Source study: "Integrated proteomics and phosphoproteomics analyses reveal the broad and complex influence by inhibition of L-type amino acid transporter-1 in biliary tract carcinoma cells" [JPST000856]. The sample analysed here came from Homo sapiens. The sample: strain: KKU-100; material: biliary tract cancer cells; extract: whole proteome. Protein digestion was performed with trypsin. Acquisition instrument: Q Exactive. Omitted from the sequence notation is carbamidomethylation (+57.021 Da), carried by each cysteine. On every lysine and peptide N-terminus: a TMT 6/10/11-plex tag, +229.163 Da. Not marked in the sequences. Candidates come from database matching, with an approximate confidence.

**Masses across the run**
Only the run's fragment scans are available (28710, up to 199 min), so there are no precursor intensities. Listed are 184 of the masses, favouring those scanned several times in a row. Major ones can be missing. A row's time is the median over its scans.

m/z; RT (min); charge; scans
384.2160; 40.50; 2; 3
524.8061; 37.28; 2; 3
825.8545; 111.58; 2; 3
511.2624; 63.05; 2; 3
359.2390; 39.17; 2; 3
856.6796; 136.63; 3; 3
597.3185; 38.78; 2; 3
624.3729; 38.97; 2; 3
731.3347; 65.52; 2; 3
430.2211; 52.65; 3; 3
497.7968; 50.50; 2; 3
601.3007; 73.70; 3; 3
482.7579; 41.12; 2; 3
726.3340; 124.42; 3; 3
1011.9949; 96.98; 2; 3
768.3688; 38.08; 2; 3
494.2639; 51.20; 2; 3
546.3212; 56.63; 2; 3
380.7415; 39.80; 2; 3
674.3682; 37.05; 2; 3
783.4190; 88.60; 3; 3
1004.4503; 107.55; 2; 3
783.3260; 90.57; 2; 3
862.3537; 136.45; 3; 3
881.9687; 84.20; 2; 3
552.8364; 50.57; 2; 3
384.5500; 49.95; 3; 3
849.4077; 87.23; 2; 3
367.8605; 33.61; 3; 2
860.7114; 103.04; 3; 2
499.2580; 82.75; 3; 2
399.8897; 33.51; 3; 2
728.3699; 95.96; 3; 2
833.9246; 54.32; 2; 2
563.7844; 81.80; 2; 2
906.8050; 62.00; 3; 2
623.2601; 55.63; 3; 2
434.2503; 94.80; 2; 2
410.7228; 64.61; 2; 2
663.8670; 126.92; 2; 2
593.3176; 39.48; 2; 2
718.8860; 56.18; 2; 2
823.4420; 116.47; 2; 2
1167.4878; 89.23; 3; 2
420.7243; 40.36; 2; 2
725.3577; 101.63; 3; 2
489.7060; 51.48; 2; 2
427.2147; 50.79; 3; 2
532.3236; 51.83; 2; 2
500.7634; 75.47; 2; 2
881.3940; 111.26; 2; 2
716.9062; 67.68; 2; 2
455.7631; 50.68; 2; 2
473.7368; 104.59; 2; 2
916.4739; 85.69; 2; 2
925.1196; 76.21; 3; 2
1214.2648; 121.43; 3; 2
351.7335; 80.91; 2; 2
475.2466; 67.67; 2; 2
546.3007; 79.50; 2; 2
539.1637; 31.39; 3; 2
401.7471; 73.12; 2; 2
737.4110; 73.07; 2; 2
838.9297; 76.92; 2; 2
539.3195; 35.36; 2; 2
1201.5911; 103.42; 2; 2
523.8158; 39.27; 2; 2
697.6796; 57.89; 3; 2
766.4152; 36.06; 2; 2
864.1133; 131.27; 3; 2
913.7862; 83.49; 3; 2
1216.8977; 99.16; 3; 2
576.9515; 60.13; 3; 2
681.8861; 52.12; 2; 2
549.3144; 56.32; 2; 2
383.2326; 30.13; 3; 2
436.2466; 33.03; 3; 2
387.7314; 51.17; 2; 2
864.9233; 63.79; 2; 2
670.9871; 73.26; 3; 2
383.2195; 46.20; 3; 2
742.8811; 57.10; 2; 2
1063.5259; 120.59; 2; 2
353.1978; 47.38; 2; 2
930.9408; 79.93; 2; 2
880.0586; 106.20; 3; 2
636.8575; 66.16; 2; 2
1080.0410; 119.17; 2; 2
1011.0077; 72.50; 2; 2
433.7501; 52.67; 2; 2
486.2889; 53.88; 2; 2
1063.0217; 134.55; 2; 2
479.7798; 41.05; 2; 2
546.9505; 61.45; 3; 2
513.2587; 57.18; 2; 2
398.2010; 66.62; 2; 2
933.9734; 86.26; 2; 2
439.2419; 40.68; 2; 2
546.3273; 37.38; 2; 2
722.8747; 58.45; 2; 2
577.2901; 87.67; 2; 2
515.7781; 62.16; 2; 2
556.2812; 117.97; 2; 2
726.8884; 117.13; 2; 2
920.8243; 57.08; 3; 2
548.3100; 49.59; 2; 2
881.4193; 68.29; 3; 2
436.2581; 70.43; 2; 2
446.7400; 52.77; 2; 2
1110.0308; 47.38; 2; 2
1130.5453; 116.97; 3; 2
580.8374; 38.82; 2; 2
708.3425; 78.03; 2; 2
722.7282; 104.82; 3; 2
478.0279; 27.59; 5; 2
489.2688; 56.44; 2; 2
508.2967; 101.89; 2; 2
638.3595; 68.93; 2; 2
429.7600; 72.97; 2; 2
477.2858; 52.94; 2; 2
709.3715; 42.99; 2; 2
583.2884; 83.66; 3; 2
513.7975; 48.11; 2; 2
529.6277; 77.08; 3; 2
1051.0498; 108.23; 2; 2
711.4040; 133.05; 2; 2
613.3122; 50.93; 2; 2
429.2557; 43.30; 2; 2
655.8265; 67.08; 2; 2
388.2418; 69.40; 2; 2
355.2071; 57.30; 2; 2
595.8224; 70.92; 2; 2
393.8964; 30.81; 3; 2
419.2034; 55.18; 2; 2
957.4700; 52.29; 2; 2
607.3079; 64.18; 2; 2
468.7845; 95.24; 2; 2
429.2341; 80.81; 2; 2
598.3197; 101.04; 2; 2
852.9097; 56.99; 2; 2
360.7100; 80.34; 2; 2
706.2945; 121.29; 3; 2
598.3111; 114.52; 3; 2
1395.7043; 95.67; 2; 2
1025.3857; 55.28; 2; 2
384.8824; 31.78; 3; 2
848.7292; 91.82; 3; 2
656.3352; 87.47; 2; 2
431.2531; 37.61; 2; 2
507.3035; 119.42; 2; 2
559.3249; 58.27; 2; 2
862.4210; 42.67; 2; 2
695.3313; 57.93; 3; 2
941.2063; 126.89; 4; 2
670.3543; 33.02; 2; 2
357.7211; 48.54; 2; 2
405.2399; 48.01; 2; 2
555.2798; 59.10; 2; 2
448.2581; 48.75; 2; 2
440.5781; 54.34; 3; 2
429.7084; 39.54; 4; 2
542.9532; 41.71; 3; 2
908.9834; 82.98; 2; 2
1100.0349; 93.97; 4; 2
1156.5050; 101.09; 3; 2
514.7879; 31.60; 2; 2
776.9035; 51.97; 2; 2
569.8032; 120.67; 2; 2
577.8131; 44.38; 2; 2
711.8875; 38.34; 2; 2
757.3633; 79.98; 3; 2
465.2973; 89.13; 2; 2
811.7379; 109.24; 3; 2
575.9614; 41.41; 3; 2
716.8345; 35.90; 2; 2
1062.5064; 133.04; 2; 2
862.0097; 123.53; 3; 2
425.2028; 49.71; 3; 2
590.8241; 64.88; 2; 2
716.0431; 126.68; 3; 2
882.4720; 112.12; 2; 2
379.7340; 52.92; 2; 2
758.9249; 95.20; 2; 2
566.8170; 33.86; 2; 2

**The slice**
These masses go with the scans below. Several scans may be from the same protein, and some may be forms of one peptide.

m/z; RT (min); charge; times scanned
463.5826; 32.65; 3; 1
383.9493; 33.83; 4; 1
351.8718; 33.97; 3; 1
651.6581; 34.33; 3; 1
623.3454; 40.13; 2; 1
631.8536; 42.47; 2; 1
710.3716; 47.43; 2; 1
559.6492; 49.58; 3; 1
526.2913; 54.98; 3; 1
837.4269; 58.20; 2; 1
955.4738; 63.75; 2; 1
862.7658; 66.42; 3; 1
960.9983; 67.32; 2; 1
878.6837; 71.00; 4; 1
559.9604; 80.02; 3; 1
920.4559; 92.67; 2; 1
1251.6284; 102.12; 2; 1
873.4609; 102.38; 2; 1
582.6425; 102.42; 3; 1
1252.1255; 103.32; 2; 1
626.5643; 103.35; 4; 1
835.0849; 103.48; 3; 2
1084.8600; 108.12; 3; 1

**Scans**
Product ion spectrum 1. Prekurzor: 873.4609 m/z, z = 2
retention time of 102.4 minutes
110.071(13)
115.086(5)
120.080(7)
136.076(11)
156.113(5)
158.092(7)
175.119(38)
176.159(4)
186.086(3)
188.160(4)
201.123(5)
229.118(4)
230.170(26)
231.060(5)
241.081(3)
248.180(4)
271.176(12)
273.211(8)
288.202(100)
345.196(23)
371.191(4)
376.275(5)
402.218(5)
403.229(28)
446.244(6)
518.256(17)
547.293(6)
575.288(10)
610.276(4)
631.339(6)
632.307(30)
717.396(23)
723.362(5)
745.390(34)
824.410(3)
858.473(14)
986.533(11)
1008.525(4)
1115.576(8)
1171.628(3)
Interpretation: DTEGLIQEIN[+0.9840]DLR
Estimated confidence: firm
Marked peaks: 158.09 y1-17; 175.12 y1; 201.12 IN[+0.9840]-28 internal; 229.12 IN[+0.9840] internal; 230.17 whole tag; 231.06 N[+0.9840]D internal; 271.18 y2-17; 288.20 y2; 345.20 b1; 371.19 IQE internal; 403.23 y3; 446.24 b2; 518.26 y4; 547.29 a3; 575.29 b3; 631.34 y5; 632.31 b4; 717.40 a5; 745.39 b5; 858.47 b6; 986.53 b7; 1115.58 b8; 1171.63 y10

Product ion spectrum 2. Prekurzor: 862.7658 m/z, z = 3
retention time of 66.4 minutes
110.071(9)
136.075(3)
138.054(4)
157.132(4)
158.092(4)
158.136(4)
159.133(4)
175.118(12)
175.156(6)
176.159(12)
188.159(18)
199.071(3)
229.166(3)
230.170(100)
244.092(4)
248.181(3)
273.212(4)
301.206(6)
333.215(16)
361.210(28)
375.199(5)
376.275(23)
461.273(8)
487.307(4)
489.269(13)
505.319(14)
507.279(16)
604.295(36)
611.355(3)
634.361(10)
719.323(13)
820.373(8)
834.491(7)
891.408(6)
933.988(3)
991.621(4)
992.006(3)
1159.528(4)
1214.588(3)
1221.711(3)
Interpretation: MQN[+0.9840]DTAENETTEKEEK at M+1
Estimated confidence: good
Marked peaks: 230.17 whole tag; 244.09 QN[+0.9840] internal; 333.22 a1; 361.21 b1; 376.28 y1; 461.27 a2; 487.31 y2-18; 489.27 b2; 505.32 y2; 604.30 b3; 611.36 y6^2; 634.36 y3; 719.32 b4; 820.37 b5; 891.41 b6; 933.99 y12^2; 991.62 y4; 1221.71 y6

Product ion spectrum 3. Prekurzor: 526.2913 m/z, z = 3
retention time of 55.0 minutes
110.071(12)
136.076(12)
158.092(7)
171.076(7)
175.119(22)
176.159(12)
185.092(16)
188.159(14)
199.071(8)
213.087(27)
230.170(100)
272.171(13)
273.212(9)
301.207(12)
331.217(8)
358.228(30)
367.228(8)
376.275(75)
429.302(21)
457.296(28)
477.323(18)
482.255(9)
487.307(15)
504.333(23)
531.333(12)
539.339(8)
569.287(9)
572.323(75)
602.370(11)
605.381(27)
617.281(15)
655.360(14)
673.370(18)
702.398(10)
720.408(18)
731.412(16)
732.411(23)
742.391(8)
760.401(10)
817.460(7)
Interpretation: AGVDTSPDTQK
Estimated confidence: firm
Marked peaks: 185.09 SP internal; 213.09 PD internal; 230.17 whole tag; 273.21 a1; 301.21 b1; 358.23 b2; 376.28 y1; 429.30 a3; 457.30 b3; 487.31 y2-17; 504.33 y2; 572.32 b4; 605.38 y3; 655.36 b5-18; 673.37 b5; 702.40 y4-18; 720.41 y4; 732.41 a6; 742.39 b6-18; 760.40 b6; 817.46 y5

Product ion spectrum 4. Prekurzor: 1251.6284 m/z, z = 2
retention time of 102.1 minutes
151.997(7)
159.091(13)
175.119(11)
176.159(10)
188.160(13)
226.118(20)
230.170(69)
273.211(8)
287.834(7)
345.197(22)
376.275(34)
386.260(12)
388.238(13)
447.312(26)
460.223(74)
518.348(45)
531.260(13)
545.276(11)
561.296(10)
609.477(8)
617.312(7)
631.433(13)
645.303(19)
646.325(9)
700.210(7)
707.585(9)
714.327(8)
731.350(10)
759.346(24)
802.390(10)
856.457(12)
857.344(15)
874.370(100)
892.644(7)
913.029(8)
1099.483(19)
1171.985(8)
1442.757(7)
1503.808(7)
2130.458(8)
Interpretation: DDANNDPQWSEEQLIAAK
Estimated confidence: firm
Marked peaks: 159.09 immonium W; 226.12 PQ internal; 230.17 whole tag; 345.20 b1; 376.28 y1; 447.31 y2; 460.22 b2; 518.35 y3; 531.26 b3; 617.31 a4; 631.43 y4; 645.30 b4; 731.35 a5; 759.35 b5; 857.34 b6-17; 874.37 b6; 1099.48 b8

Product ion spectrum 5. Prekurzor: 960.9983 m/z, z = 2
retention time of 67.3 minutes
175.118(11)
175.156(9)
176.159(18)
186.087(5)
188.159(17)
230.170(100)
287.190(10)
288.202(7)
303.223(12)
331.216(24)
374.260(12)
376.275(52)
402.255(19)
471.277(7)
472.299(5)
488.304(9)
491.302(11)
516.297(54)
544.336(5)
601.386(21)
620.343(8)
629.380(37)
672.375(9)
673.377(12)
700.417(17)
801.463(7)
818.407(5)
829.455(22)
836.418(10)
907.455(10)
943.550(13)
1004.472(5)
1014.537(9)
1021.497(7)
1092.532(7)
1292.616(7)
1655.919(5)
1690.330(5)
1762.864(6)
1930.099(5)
Interpretation: TANLAEANASEEDK
Estimated confidence: firm
Marked peaks: 186.09 AN internal; 230.17 whole tag; 303.22 a1; 331.22 b1; 374.26 a2; 376.28 y1; 402.26 b2; 488.30 a3; 491.30 y2; 516.30 b3; 601.39 a4; 620.34 y3; 629.38 b4; 700.42 b5; 801.46 a6; 818.41 y5-18; 829.46 b6; 836.42 y5; 907.46 y6; 1004.47 y7-17; 1014.54 b8; 1021.50 y7; 1092.53 y8; 1292.62 y10

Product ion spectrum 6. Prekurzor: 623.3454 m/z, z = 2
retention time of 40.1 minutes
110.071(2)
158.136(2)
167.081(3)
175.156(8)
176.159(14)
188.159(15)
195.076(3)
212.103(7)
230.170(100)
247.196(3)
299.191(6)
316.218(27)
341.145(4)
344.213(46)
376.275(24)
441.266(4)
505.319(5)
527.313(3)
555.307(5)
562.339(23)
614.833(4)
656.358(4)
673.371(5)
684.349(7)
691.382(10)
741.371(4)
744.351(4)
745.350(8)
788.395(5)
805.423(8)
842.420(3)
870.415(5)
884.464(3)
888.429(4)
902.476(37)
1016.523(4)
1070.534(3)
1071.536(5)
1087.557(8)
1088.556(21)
Interpretation: NPNEGEK
Estimated confidence: firm
Marked peaks: 212.10 PN internal; 230.17 whole tag; 316.22 a1; 341.15 PNE internal; 344.21 b1; 376.28 y1; 441.27 b2; 505.32 y2; 527.31 a3; 555.31 b3; 562.34 y3; 614.83 precursor-17^2; 656.36 a4; 673.37 y4-18; 684.35 b4; 691.38 y4; 741.37 b5; 788.40 y5-17; 805.42 y5; 842.42 a6; 870.42 b6; 884.46 y6-18; 902.48 y6

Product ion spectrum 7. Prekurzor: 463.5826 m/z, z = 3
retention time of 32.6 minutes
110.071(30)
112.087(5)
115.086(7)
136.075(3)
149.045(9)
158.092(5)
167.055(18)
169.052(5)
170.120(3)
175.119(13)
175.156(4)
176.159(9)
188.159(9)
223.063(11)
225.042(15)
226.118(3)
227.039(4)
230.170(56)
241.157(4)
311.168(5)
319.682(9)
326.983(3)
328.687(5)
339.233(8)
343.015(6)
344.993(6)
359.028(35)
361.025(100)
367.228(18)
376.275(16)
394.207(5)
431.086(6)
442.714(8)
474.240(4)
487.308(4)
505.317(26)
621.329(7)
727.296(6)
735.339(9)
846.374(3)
Interpretation: HRDMN[+0.9840]EK
Estimated confidence: firm
Marked peaks: 110.07 immonium H; 112.09 immonium R-17; 230.17 whole tag; 311.17 b3-17^2; 319.68 b3^2; 339.23 a1; 367.23 b1; 376.28 y1; 442.71 b5^2; 487.31 y2-18; 505.32 y2; 621.33 b3-17

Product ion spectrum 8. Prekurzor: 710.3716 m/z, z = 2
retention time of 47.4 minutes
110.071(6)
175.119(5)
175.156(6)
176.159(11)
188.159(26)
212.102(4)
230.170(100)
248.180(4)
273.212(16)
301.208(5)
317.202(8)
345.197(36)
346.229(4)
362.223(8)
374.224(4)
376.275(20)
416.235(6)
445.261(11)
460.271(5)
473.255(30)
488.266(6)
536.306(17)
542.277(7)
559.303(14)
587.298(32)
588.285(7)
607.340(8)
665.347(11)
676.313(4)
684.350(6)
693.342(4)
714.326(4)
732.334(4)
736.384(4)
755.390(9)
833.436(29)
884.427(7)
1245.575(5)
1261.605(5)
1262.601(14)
Interpretation: DQNPAECK
Estimated confidence: firm
Marked peaks: 212.10 NP internal; 230.17 whole tag; 317.20 a1; 345.20 b1; 376.28 y1; 445.26 a2; 473.26 b2; 536.31 y2; 559.30 a3; 587.30 b3; 665.35 y3; 684.35 b4; 736.38 y4; 755.39 b5; 833.44 y5; 884.43 b6

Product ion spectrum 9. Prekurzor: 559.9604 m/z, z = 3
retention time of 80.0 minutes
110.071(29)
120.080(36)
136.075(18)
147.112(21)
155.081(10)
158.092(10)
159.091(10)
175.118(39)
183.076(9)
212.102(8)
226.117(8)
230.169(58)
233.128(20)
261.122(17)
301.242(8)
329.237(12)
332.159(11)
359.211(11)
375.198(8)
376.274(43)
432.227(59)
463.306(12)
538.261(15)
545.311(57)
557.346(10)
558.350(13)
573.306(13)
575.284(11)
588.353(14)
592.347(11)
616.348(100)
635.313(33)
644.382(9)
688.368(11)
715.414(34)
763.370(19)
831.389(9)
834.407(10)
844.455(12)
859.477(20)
Interpretation: SDLAVEAGAPYAER
Estimated confidence: firm
Marked peaks: 136.08 immonium Y; 158.09 y1-17; 175.12 y1; 226.12 GAP internal; 230.17 whole tag; 261.12 y4-17^2; 332.16 APY internal; 375.20 y3; 432.23 b2; 538.26 y4; 545.31 b3; 588.35 a4; 616.35 b4; 635.31 y5; 715.41 b5; 763.37 y7; 834.41 y8; 844.46 b6

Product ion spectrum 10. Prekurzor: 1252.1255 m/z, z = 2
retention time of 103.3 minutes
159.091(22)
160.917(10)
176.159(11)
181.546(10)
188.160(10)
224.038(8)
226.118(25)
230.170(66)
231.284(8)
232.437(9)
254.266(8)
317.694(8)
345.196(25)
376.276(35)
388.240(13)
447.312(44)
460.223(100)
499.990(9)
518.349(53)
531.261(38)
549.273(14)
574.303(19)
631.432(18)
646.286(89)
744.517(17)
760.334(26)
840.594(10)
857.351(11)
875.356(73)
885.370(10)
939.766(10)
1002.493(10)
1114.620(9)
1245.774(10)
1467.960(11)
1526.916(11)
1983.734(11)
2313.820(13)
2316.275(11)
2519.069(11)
Relative to scan 4, this peptide measures about 0.99 Da heavier. Recurring here: that scan's b1, b2, b3, y1, y2, y3 and y4. Moved by the same mass: scan 4's b4 to 646.29, b5 to 760.33, b6 to 875.36.
Interpretation: DDAN[+0.9840]NDPQWSEEQLIAAK
Estimated confidence: firm
Marked peaks: 159.09 immonium W; 226.12 PQ internal; 230.17 whole tag; 345.20 b1; 376.28 y1; 447.31 y2; 460.22 b2; 518.35 y3; 531.26 b3; 631.43 y4; 646.29 b4; 744.52 y5; 760.33 b5; 857.35 b6-18; 875.36 b6

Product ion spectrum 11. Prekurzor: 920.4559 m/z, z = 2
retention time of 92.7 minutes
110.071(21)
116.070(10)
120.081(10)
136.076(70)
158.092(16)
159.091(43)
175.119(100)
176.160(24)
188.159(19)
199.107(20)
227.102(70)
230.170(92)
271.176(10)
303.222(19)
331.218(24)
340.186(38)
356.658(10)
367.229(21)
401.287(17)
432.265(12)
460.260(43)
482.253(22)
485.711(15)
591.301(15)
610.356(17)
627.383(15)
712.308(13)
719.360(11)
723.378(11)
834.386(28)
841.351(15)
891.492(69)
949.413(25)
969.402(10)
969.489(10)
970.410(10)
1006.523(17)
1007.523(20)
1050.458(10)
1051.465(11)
Interpretation: TEMQDN[+0.9840]TYPEILR
Estimated confidence: firm
Marked peaks: 136.08 immonium Y; 158.09 y1-17; 175.12 y1; 199.11 PE-28 internal; 227.10 PE internal; 230.17 whole tag; 271.18 y2-17; 303.22 a1; 331.22 b1; 340.19 PEI internal; 401.29 y3; 432.27 a2; 460.26 b2; 591.30 b3; 610.36 y5-17; 627.38 y5; 719.36 b4; 834.39 b5; 891.49 y7; 949.41 b6; 1006.52 y8; 1007.52 y8 isotope; 1050.46 b7; 1051.47 b7 isotope

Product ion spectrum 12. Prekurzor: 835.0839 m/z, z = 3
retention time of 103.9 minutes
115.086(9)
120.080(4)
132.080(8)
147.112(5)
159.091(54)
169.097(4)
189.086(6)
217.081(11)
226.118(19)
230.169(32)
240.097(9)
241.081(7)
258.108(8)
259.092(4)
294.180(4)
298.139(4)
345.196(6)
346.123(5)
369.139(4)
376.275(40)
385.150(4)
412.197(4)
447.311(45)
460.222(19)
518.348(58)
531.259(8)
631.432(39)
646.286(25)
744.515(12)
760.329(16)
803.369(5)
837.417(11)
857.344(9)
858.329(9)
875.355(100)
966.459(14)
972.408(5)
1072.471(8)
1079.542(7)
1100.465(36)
The same neutral mass as scan 10, in a different charge state. The peaks in common include scan 10's b4, b5, b6, y1, y2, y3, y4 and y5.
Interpretation: DDAN[+0.9840]NDPQWSEEQLIAAK
Estimated confidence: firm
Marked peaks: 159.09 immonium W; 189.09 SE-28 internal; 217.08 SE internal; 226.12 PQ internal; 230.17 whole tag; 240.10 EQ-18 internal; 241.08 EE-18 internal; 258.11 EQ internal; 259.09 EE internal; 345.20 b1; 346.12 SEE internal; 376.28 y1; 412.20 PQW internal; 447.31 y2; 460.22 b2; 518.35 y3; 531.26 b3; 631.43 y4; 646.29 b4; 744.52 y5; 760.33 b5; 857.34 b6-18; 858.33 b6-17; 875.36 b6; 972.41 b7; 1072.47 a8; 1100.47 b8

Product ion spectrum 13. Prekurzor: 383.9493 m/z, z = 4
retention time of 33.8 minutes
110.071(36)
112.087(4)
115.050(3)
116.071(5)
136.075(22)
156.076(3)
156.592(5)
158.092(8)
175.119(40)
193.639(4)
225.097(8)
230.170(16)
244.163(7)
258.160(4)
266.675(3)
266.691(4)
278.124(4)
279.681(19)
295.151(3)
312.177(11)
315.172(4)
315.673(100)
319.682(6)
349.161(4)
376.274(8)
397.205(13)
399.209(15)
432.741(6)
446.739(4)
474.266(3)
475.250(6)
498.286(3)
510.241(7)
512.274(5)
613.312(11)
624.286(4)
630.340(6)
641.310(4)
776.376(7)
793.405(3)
Interpretation: REDYVGGQSHR
Estimated confidence: firm
Marked peaks: 110.07 immonium H; 112.09 immonium R-17; 115.05 GG internal; 136.08 immonium Y; 156.59 y2^2; 158.09 y1-17; 175.12 y1; 193.64 b1^2; 225.10 SH internal; 230.17 whole tag; 258.16 b2^2; 295.15 y2-17; 312.18 y2; 315.67 b3^2; 397.21 b4^2; 399.21 y3; 446.74 b5^2; 475.25 b6^2; 498.29 b2-17; 510.24 y4-17; 613.31 b3-17; 624.29 y6-17; 630.34 b3; 641.31 y6; 776.38 b4-17; 793.41 b4

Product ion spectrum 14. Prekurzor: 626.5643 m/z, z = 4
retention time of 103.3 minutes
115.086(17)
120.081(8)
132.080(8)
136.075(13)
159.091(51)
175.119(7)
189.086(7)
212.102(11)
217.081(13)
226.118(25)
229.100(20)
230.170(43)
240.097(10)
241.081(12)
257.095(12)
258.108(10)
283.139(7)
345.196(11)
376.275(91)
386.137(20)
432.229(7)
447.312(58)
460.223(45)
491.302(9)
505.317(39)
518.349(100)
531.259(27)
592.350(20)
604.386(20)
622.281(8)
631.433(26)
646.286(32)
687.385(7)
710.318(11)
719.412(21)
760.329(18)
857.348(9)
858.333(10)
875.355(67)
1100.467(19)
Same neutral mass as scan 12, at another charge. Recurring here: that scan's b4, b5, b6, b8, y1, y2, y3 and y4.
Interpretation: DDAN[+0.9840]NDPQWSEEQLIAAK
Estimated confidence: good
Marked peaks: 159.09 immonium W; 189.09 SE-28 internal; 217.08 SE internal; 226.12 PQ internal; 230.17 whole tag; 240.10 EQ-18 internal; 258.11 EQ internal; 345.20 b1; 376.28 y1; 432.23 a2; 447.31 y2; 460.22 b2; 518.35 y3; 531.26 b3; 631.43 y4; 646.29 b4; 760.33 b5; 857.35 b6-18; 858.33 b6-17; 875.36 b6; 1100.47 b8

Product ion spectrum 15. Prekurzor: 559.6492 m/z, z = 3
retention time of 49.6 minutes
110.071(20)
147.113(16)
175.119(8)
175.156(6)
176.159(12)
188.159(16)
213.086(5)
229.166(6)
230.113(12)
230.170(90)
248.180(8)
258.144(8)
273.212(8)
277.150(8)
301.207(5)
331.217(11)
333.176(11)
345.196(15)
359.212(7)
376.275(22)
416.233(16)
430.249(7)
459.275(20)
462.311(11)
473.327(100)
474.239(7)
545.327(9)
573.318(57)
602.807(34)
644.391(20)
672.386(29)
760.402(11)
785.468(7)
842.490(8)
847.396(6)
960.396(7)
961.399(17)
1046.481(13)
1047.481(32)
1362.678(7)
Interpretation: DEEKEDPK
Estimated confidence: firm
Marked peaks: 230.17 whole tag; 345.20 b1; 376.28 y1; 473.33 y2; 474.24 b2; 602.81 b6^2

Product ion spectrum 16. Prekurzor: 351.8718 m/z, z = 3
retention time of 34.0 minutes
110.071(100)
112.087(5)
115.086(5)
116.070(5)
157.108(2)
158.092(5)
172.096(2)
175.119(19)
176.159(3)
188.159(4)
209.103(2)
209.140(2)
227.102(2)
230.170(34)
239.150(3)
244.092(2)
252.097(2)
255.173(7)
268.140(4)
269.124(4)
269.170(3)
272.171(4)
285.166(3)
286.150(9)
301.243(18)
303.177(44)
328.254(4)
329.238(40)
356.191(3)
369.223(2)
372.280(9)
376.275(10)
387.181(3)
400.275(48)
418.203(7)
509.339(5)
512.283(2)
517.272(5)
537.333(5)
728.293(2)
Interpretation: VAHVDQR
Estimated confidence: firm
Marked peaks: 110.07 immonium H; 112.09 immonium R-17; 157.11 y1-18; 158.09 y1-17; 175.12 y1; 209.10 AH internal; 230.17 whole tag; 244.09 DQ internal; 269.17 b3^2; 285.17 y2-18; 286.15 y2-17; 301.24 a1; 303.18 y2; 329.24 b1; 372.28 a2; 400.28 b2; 418.20 y3; 509.34 a3; 517.27 y4; 537.33 b3

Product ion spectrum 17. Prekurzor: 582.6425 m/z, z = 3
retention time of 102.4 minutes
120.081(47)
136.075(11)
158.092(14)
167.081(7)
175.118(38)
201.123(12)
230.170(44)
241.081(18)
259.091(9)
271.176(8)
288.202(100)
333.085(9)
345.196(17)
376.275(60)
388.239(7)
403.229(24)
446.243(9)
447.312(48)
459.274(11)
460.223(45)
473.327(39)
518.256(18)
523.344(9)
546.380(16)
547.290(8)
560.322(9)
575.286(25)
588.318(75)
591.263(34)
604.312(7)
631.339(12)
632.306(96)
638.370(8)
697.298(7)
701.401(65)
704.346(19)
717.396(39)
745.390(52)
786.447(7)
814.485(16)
The same neutral mass as scan 1, at another charge and at about the same time. Shared peaks include scan 1's b3, b4, b5, y1, y2, y3, y4 and y5.
Interpretation: DTEGLIQEIN[+0.9840]DLR
Estimated confidence: firm
Marked peaks: 158.09 y1-17; 175.12 y1; 230.17 whole tag; 271.18 y2-17; 288.20 y2; 345.20 b1; 403.23 y3; 446.24 b2; 518.26 y4; 547.29 a3; 575.29 b3; 604.31 a4; 631.34 y5; 632.31 b4; 717.40 a5; 745.39 b5

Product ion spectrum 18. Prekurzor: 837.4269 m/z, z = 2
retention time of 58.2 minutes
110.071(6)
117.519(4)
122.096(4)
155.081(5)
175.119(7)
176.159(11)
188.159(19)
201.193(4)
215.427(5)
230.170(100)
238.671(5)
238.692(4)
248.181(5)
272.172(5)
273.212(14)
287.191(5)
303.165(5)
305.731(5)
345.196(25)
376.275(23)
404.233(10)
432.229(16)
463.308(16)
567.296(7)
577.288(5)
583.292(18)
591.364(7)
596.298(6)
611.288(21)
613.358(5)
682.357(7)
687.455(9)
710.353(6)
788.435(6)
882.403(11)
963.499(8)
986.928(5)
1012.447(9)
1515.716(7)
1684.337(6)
Interpretation: unassigned

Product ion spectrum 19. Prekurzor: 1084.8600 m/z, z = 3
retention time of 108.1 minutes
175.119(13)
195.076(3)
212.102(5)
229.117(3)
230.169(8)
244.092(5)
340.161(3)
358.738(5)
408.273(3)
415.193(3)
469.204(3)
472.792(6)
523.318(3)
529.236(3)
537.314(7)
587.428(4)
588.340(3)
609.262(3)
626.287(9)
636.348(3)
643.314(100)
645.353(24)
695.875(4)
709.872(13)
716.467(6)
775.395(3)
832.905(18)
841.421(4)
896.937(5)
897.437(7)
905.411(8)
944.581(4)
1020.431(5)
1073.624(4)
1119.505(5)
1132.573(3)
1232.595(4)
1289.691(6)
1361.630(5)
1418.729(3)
Interpretation: KEVEETDEMDQVELVDFDPNQER
Estimated confidence: firm
Marked peaks: 175.12 y1; 212.10 PN internal; 229.12 EV internal; 230.17 whole tag; 244.09 DQ internal; 340.16 PNQ internal; 358.74 b2^2; 408.27 b3^2; 415.19 y3-17; 469.20 PNQE internal; 472.79 b4^2; 529.24 y4-17; 537.31 b5^2; 587.43 b1; 626.29 y5-17; 636.35 b7-18^2; 643.31 y5; 645.35 b7^2; 709.87 b8^2; 716.47 b2; 775.40 b9^2; 832.91 b10^2; 896.94 b11^2; 897.44 b11^2 isotope; 905.41 y7; 944.58 b4; 1020.43 y8; 1073.62 b5; 1119.51 y9; 1232.60 y10; 1289.69 b7; 1361.63 y11; 1418.73 b8

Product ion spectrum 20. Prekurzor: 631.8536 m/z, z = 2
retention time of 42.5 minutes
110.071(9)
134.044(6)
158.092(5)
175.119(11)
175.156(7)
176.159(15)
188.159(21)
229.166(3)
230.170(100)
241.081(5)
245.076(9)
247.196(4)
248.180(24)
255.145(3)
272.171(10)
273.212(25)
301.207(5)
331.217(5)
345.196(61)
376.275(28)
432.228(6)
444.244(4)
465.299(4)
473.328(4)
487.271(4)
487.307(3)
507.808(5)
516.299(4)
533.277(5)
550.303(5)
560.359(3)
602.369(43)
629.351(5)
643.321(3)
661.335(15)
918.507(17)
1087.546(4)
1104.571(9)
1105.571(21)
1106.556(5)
Interpretation: N[+0.9840]STQPEK
Estimated confidence: firm
Marked peaks: 230.17 whole tag; 345.20 b1; 376.28 y1; 432.23 b2; 487.31 y2-18; 533.28 b3; 602.37 y3; 643.32 b4-18; 661.34 b4; 918.51 y6

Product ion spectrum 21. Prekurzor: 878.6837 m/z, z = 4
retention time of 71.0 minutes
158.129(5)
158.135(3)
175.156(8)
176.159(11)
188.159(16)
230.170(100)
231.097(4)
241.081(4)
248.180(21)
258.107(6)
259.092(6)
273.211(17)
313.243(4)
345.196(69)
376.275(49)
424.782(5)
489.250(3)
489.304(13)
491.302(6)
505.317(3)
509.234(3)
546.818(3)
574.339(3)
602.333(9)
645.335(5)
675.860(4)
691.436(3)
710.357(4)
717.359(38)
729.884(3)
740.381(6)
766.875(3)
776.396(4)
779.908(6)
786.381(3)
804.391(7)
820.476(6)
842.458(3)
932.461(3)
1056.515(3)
Interpretation: N[+0.9840]GSLDSPGKQDTEEDEEEDEKDK
Estimated confidence: firm
Marked peaks: 230.17 whole tag; 231.10 TE internal; 241.08 EE-18 internal; 259.09 EE internal; 345.20 b1; 376.28 y1; 424.78 y3^2; 489.25 b3; 489.30 y4^2; 491.30 y2; 546.82 y5^2; 574.34 a4; 602.33 b4; 675.86 y7^2; 717.36 b5; 740.38 y8^2; 776.40 a6; 779.91 b11^2; 786.38 b6-18; 804.39 b6; 932.46 y18^3; 1056.52 y22^3

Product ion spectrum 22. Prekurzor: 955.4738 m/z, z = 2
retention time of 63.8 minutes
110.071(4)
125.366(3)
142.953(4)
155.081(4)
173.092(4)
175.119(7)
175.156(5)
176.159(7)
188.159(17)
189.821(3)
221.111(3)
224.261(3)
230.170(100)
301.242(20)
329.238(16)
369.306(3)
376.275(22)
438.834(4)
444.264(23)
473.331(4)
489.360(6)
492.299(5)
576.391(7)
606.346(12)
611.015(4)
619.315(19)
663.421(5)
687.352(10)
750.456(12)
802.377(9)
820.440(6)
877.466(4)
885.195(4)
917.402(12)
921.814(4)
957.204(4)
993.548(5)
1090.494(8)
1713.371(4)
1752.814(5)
Interpretation: VDQDDDQDSSSLK
Estimated confidence: firm
Marked peaks: 230.17 whole tag; 301.24 a1; 329.24 b1; 376.28 y1; 444.26 b2; 489.36 y2; 576.39 y3; 663.42 y4; 687.35 b4; 750.46 y5; 802.38 b5; 917.40 b6; 993.55 y7

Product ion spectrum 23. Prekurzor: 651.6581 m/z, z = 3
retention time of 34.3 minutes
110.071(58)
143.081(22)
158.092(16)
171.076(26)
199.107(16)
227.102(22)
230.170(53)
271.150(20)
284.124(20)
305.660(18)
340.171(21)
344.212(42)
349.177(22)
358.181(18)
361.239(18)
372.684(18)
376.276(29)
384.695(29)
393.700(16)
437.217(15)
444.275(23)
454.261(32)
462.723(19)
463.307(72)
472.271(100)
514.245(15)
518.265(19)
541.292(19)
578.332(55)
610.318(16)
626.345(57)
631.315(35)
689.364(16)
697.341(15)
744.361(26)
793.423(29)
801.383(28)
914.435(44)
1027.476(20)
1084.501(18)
Interpretation: SHSSSASSAESQDSK
Estimated confidence: firm
Marked peaks: 110.07 immonium H; 230.17 whole tag; 271.15 b3^2; 305.66 b4-18^2; 349.18 b5-18^2; 358.18 b5^2; 376.28 y1; 384.70 b6-18^2; 393.70 b6^2; 437.22 b7^2; 454.26 b2; 463.31 y2; 541.29 b3; 578.33 y3; 610.32 b4-18; 689.36 y4-17; 697.34 b5-18; 793.42 y5

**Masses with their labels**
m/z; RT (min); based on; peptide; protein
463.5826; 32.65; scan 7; HRDMN[+0.9840]EK; PAF1
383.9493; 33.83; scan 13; REDYVGGQSHR; RBBP6
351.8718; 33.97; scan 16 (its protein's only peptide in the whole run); VAHVDQR; KPTN (rests on one peptide)
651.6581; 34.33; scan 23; SHSSSASSAESQDSK; RBBP6
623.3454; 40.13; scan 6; NPNEGEK; DNAJA1
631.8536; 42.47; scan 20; N[+0.9840]STQPEK; RBBP6
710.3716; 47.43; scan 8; DQNPAECK; NAP1L1
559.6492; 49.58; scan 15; DEEKEDPK; NAP1L1
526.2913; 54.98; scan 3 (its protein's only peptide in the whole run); AGVDTSPDTQK; TXNRD2 (rests on one peptide)
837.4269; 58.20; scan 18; unknown; -
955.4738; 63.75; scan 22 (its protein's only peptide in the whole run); VDQDDDQDSSSLK; RNF214 (rests on one peptide)
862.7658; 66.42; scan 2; MQN[+0.9840]DTAENETTEKEEK at M+1; CALD1
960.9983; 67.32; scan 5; TANLAEANASEEDK; RBBP6
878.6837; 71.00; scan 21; N[+0.9840]GSLDSPGKQDTEEDEEEDEKDK; NUDC
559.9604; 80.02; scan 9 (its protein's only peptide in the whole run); SDLAVEAGAPYAER; IGSF8 (rests on one peptide)
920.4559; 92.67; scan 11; TEMQDN[+0.9840]TYPEILR; DHX15
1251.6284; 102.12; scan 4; DDANNDPQWSEEQLIAAK; PAICS
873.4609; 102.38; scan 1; DTEGLIQEIN[+0.9840]DLR; PPFIBP1
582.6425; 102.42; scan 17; DTEGLIQEIN[+0.9840]DLR; PPFIBP1
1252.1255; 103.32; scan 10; DDAN[+0.9840]NDPQWSEEQLIAAK; PAICS
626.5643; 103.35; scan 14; DDAN[+0.9840]NDPQWSEEQLIAAK; PAICS
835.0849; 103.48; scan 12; DDAN[+0.9840]NDPQWSEEQLIAAK; PAICS
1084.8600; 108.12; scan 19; KEVEETDEMDQVELVDFDPNQER; DNAJA1

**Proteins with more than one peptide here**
- Scans 5, 13, 20 and 23: 4 peptides of E3 ubiquitin-protein ligase RBBP6 (RBBP6, Q7Z6E9). These scans cover residues 117-130, 880-890, 1421-1427 and 1713-1727 of its 1792 residues.
- Scans 6 and 19: 2 peptides of DnaJ homolog subfamily A member 1 (DNAJA1, P31689). These scans cover residues 38-44 and 350-372 of its 397 residues.
- Scans 8 and 15: 2 peptides of Nucleosome assembly protein 1-like 1 (NAP1L1, P55209). These scans cover residues 158-165 and 382-389 of its 391 residues.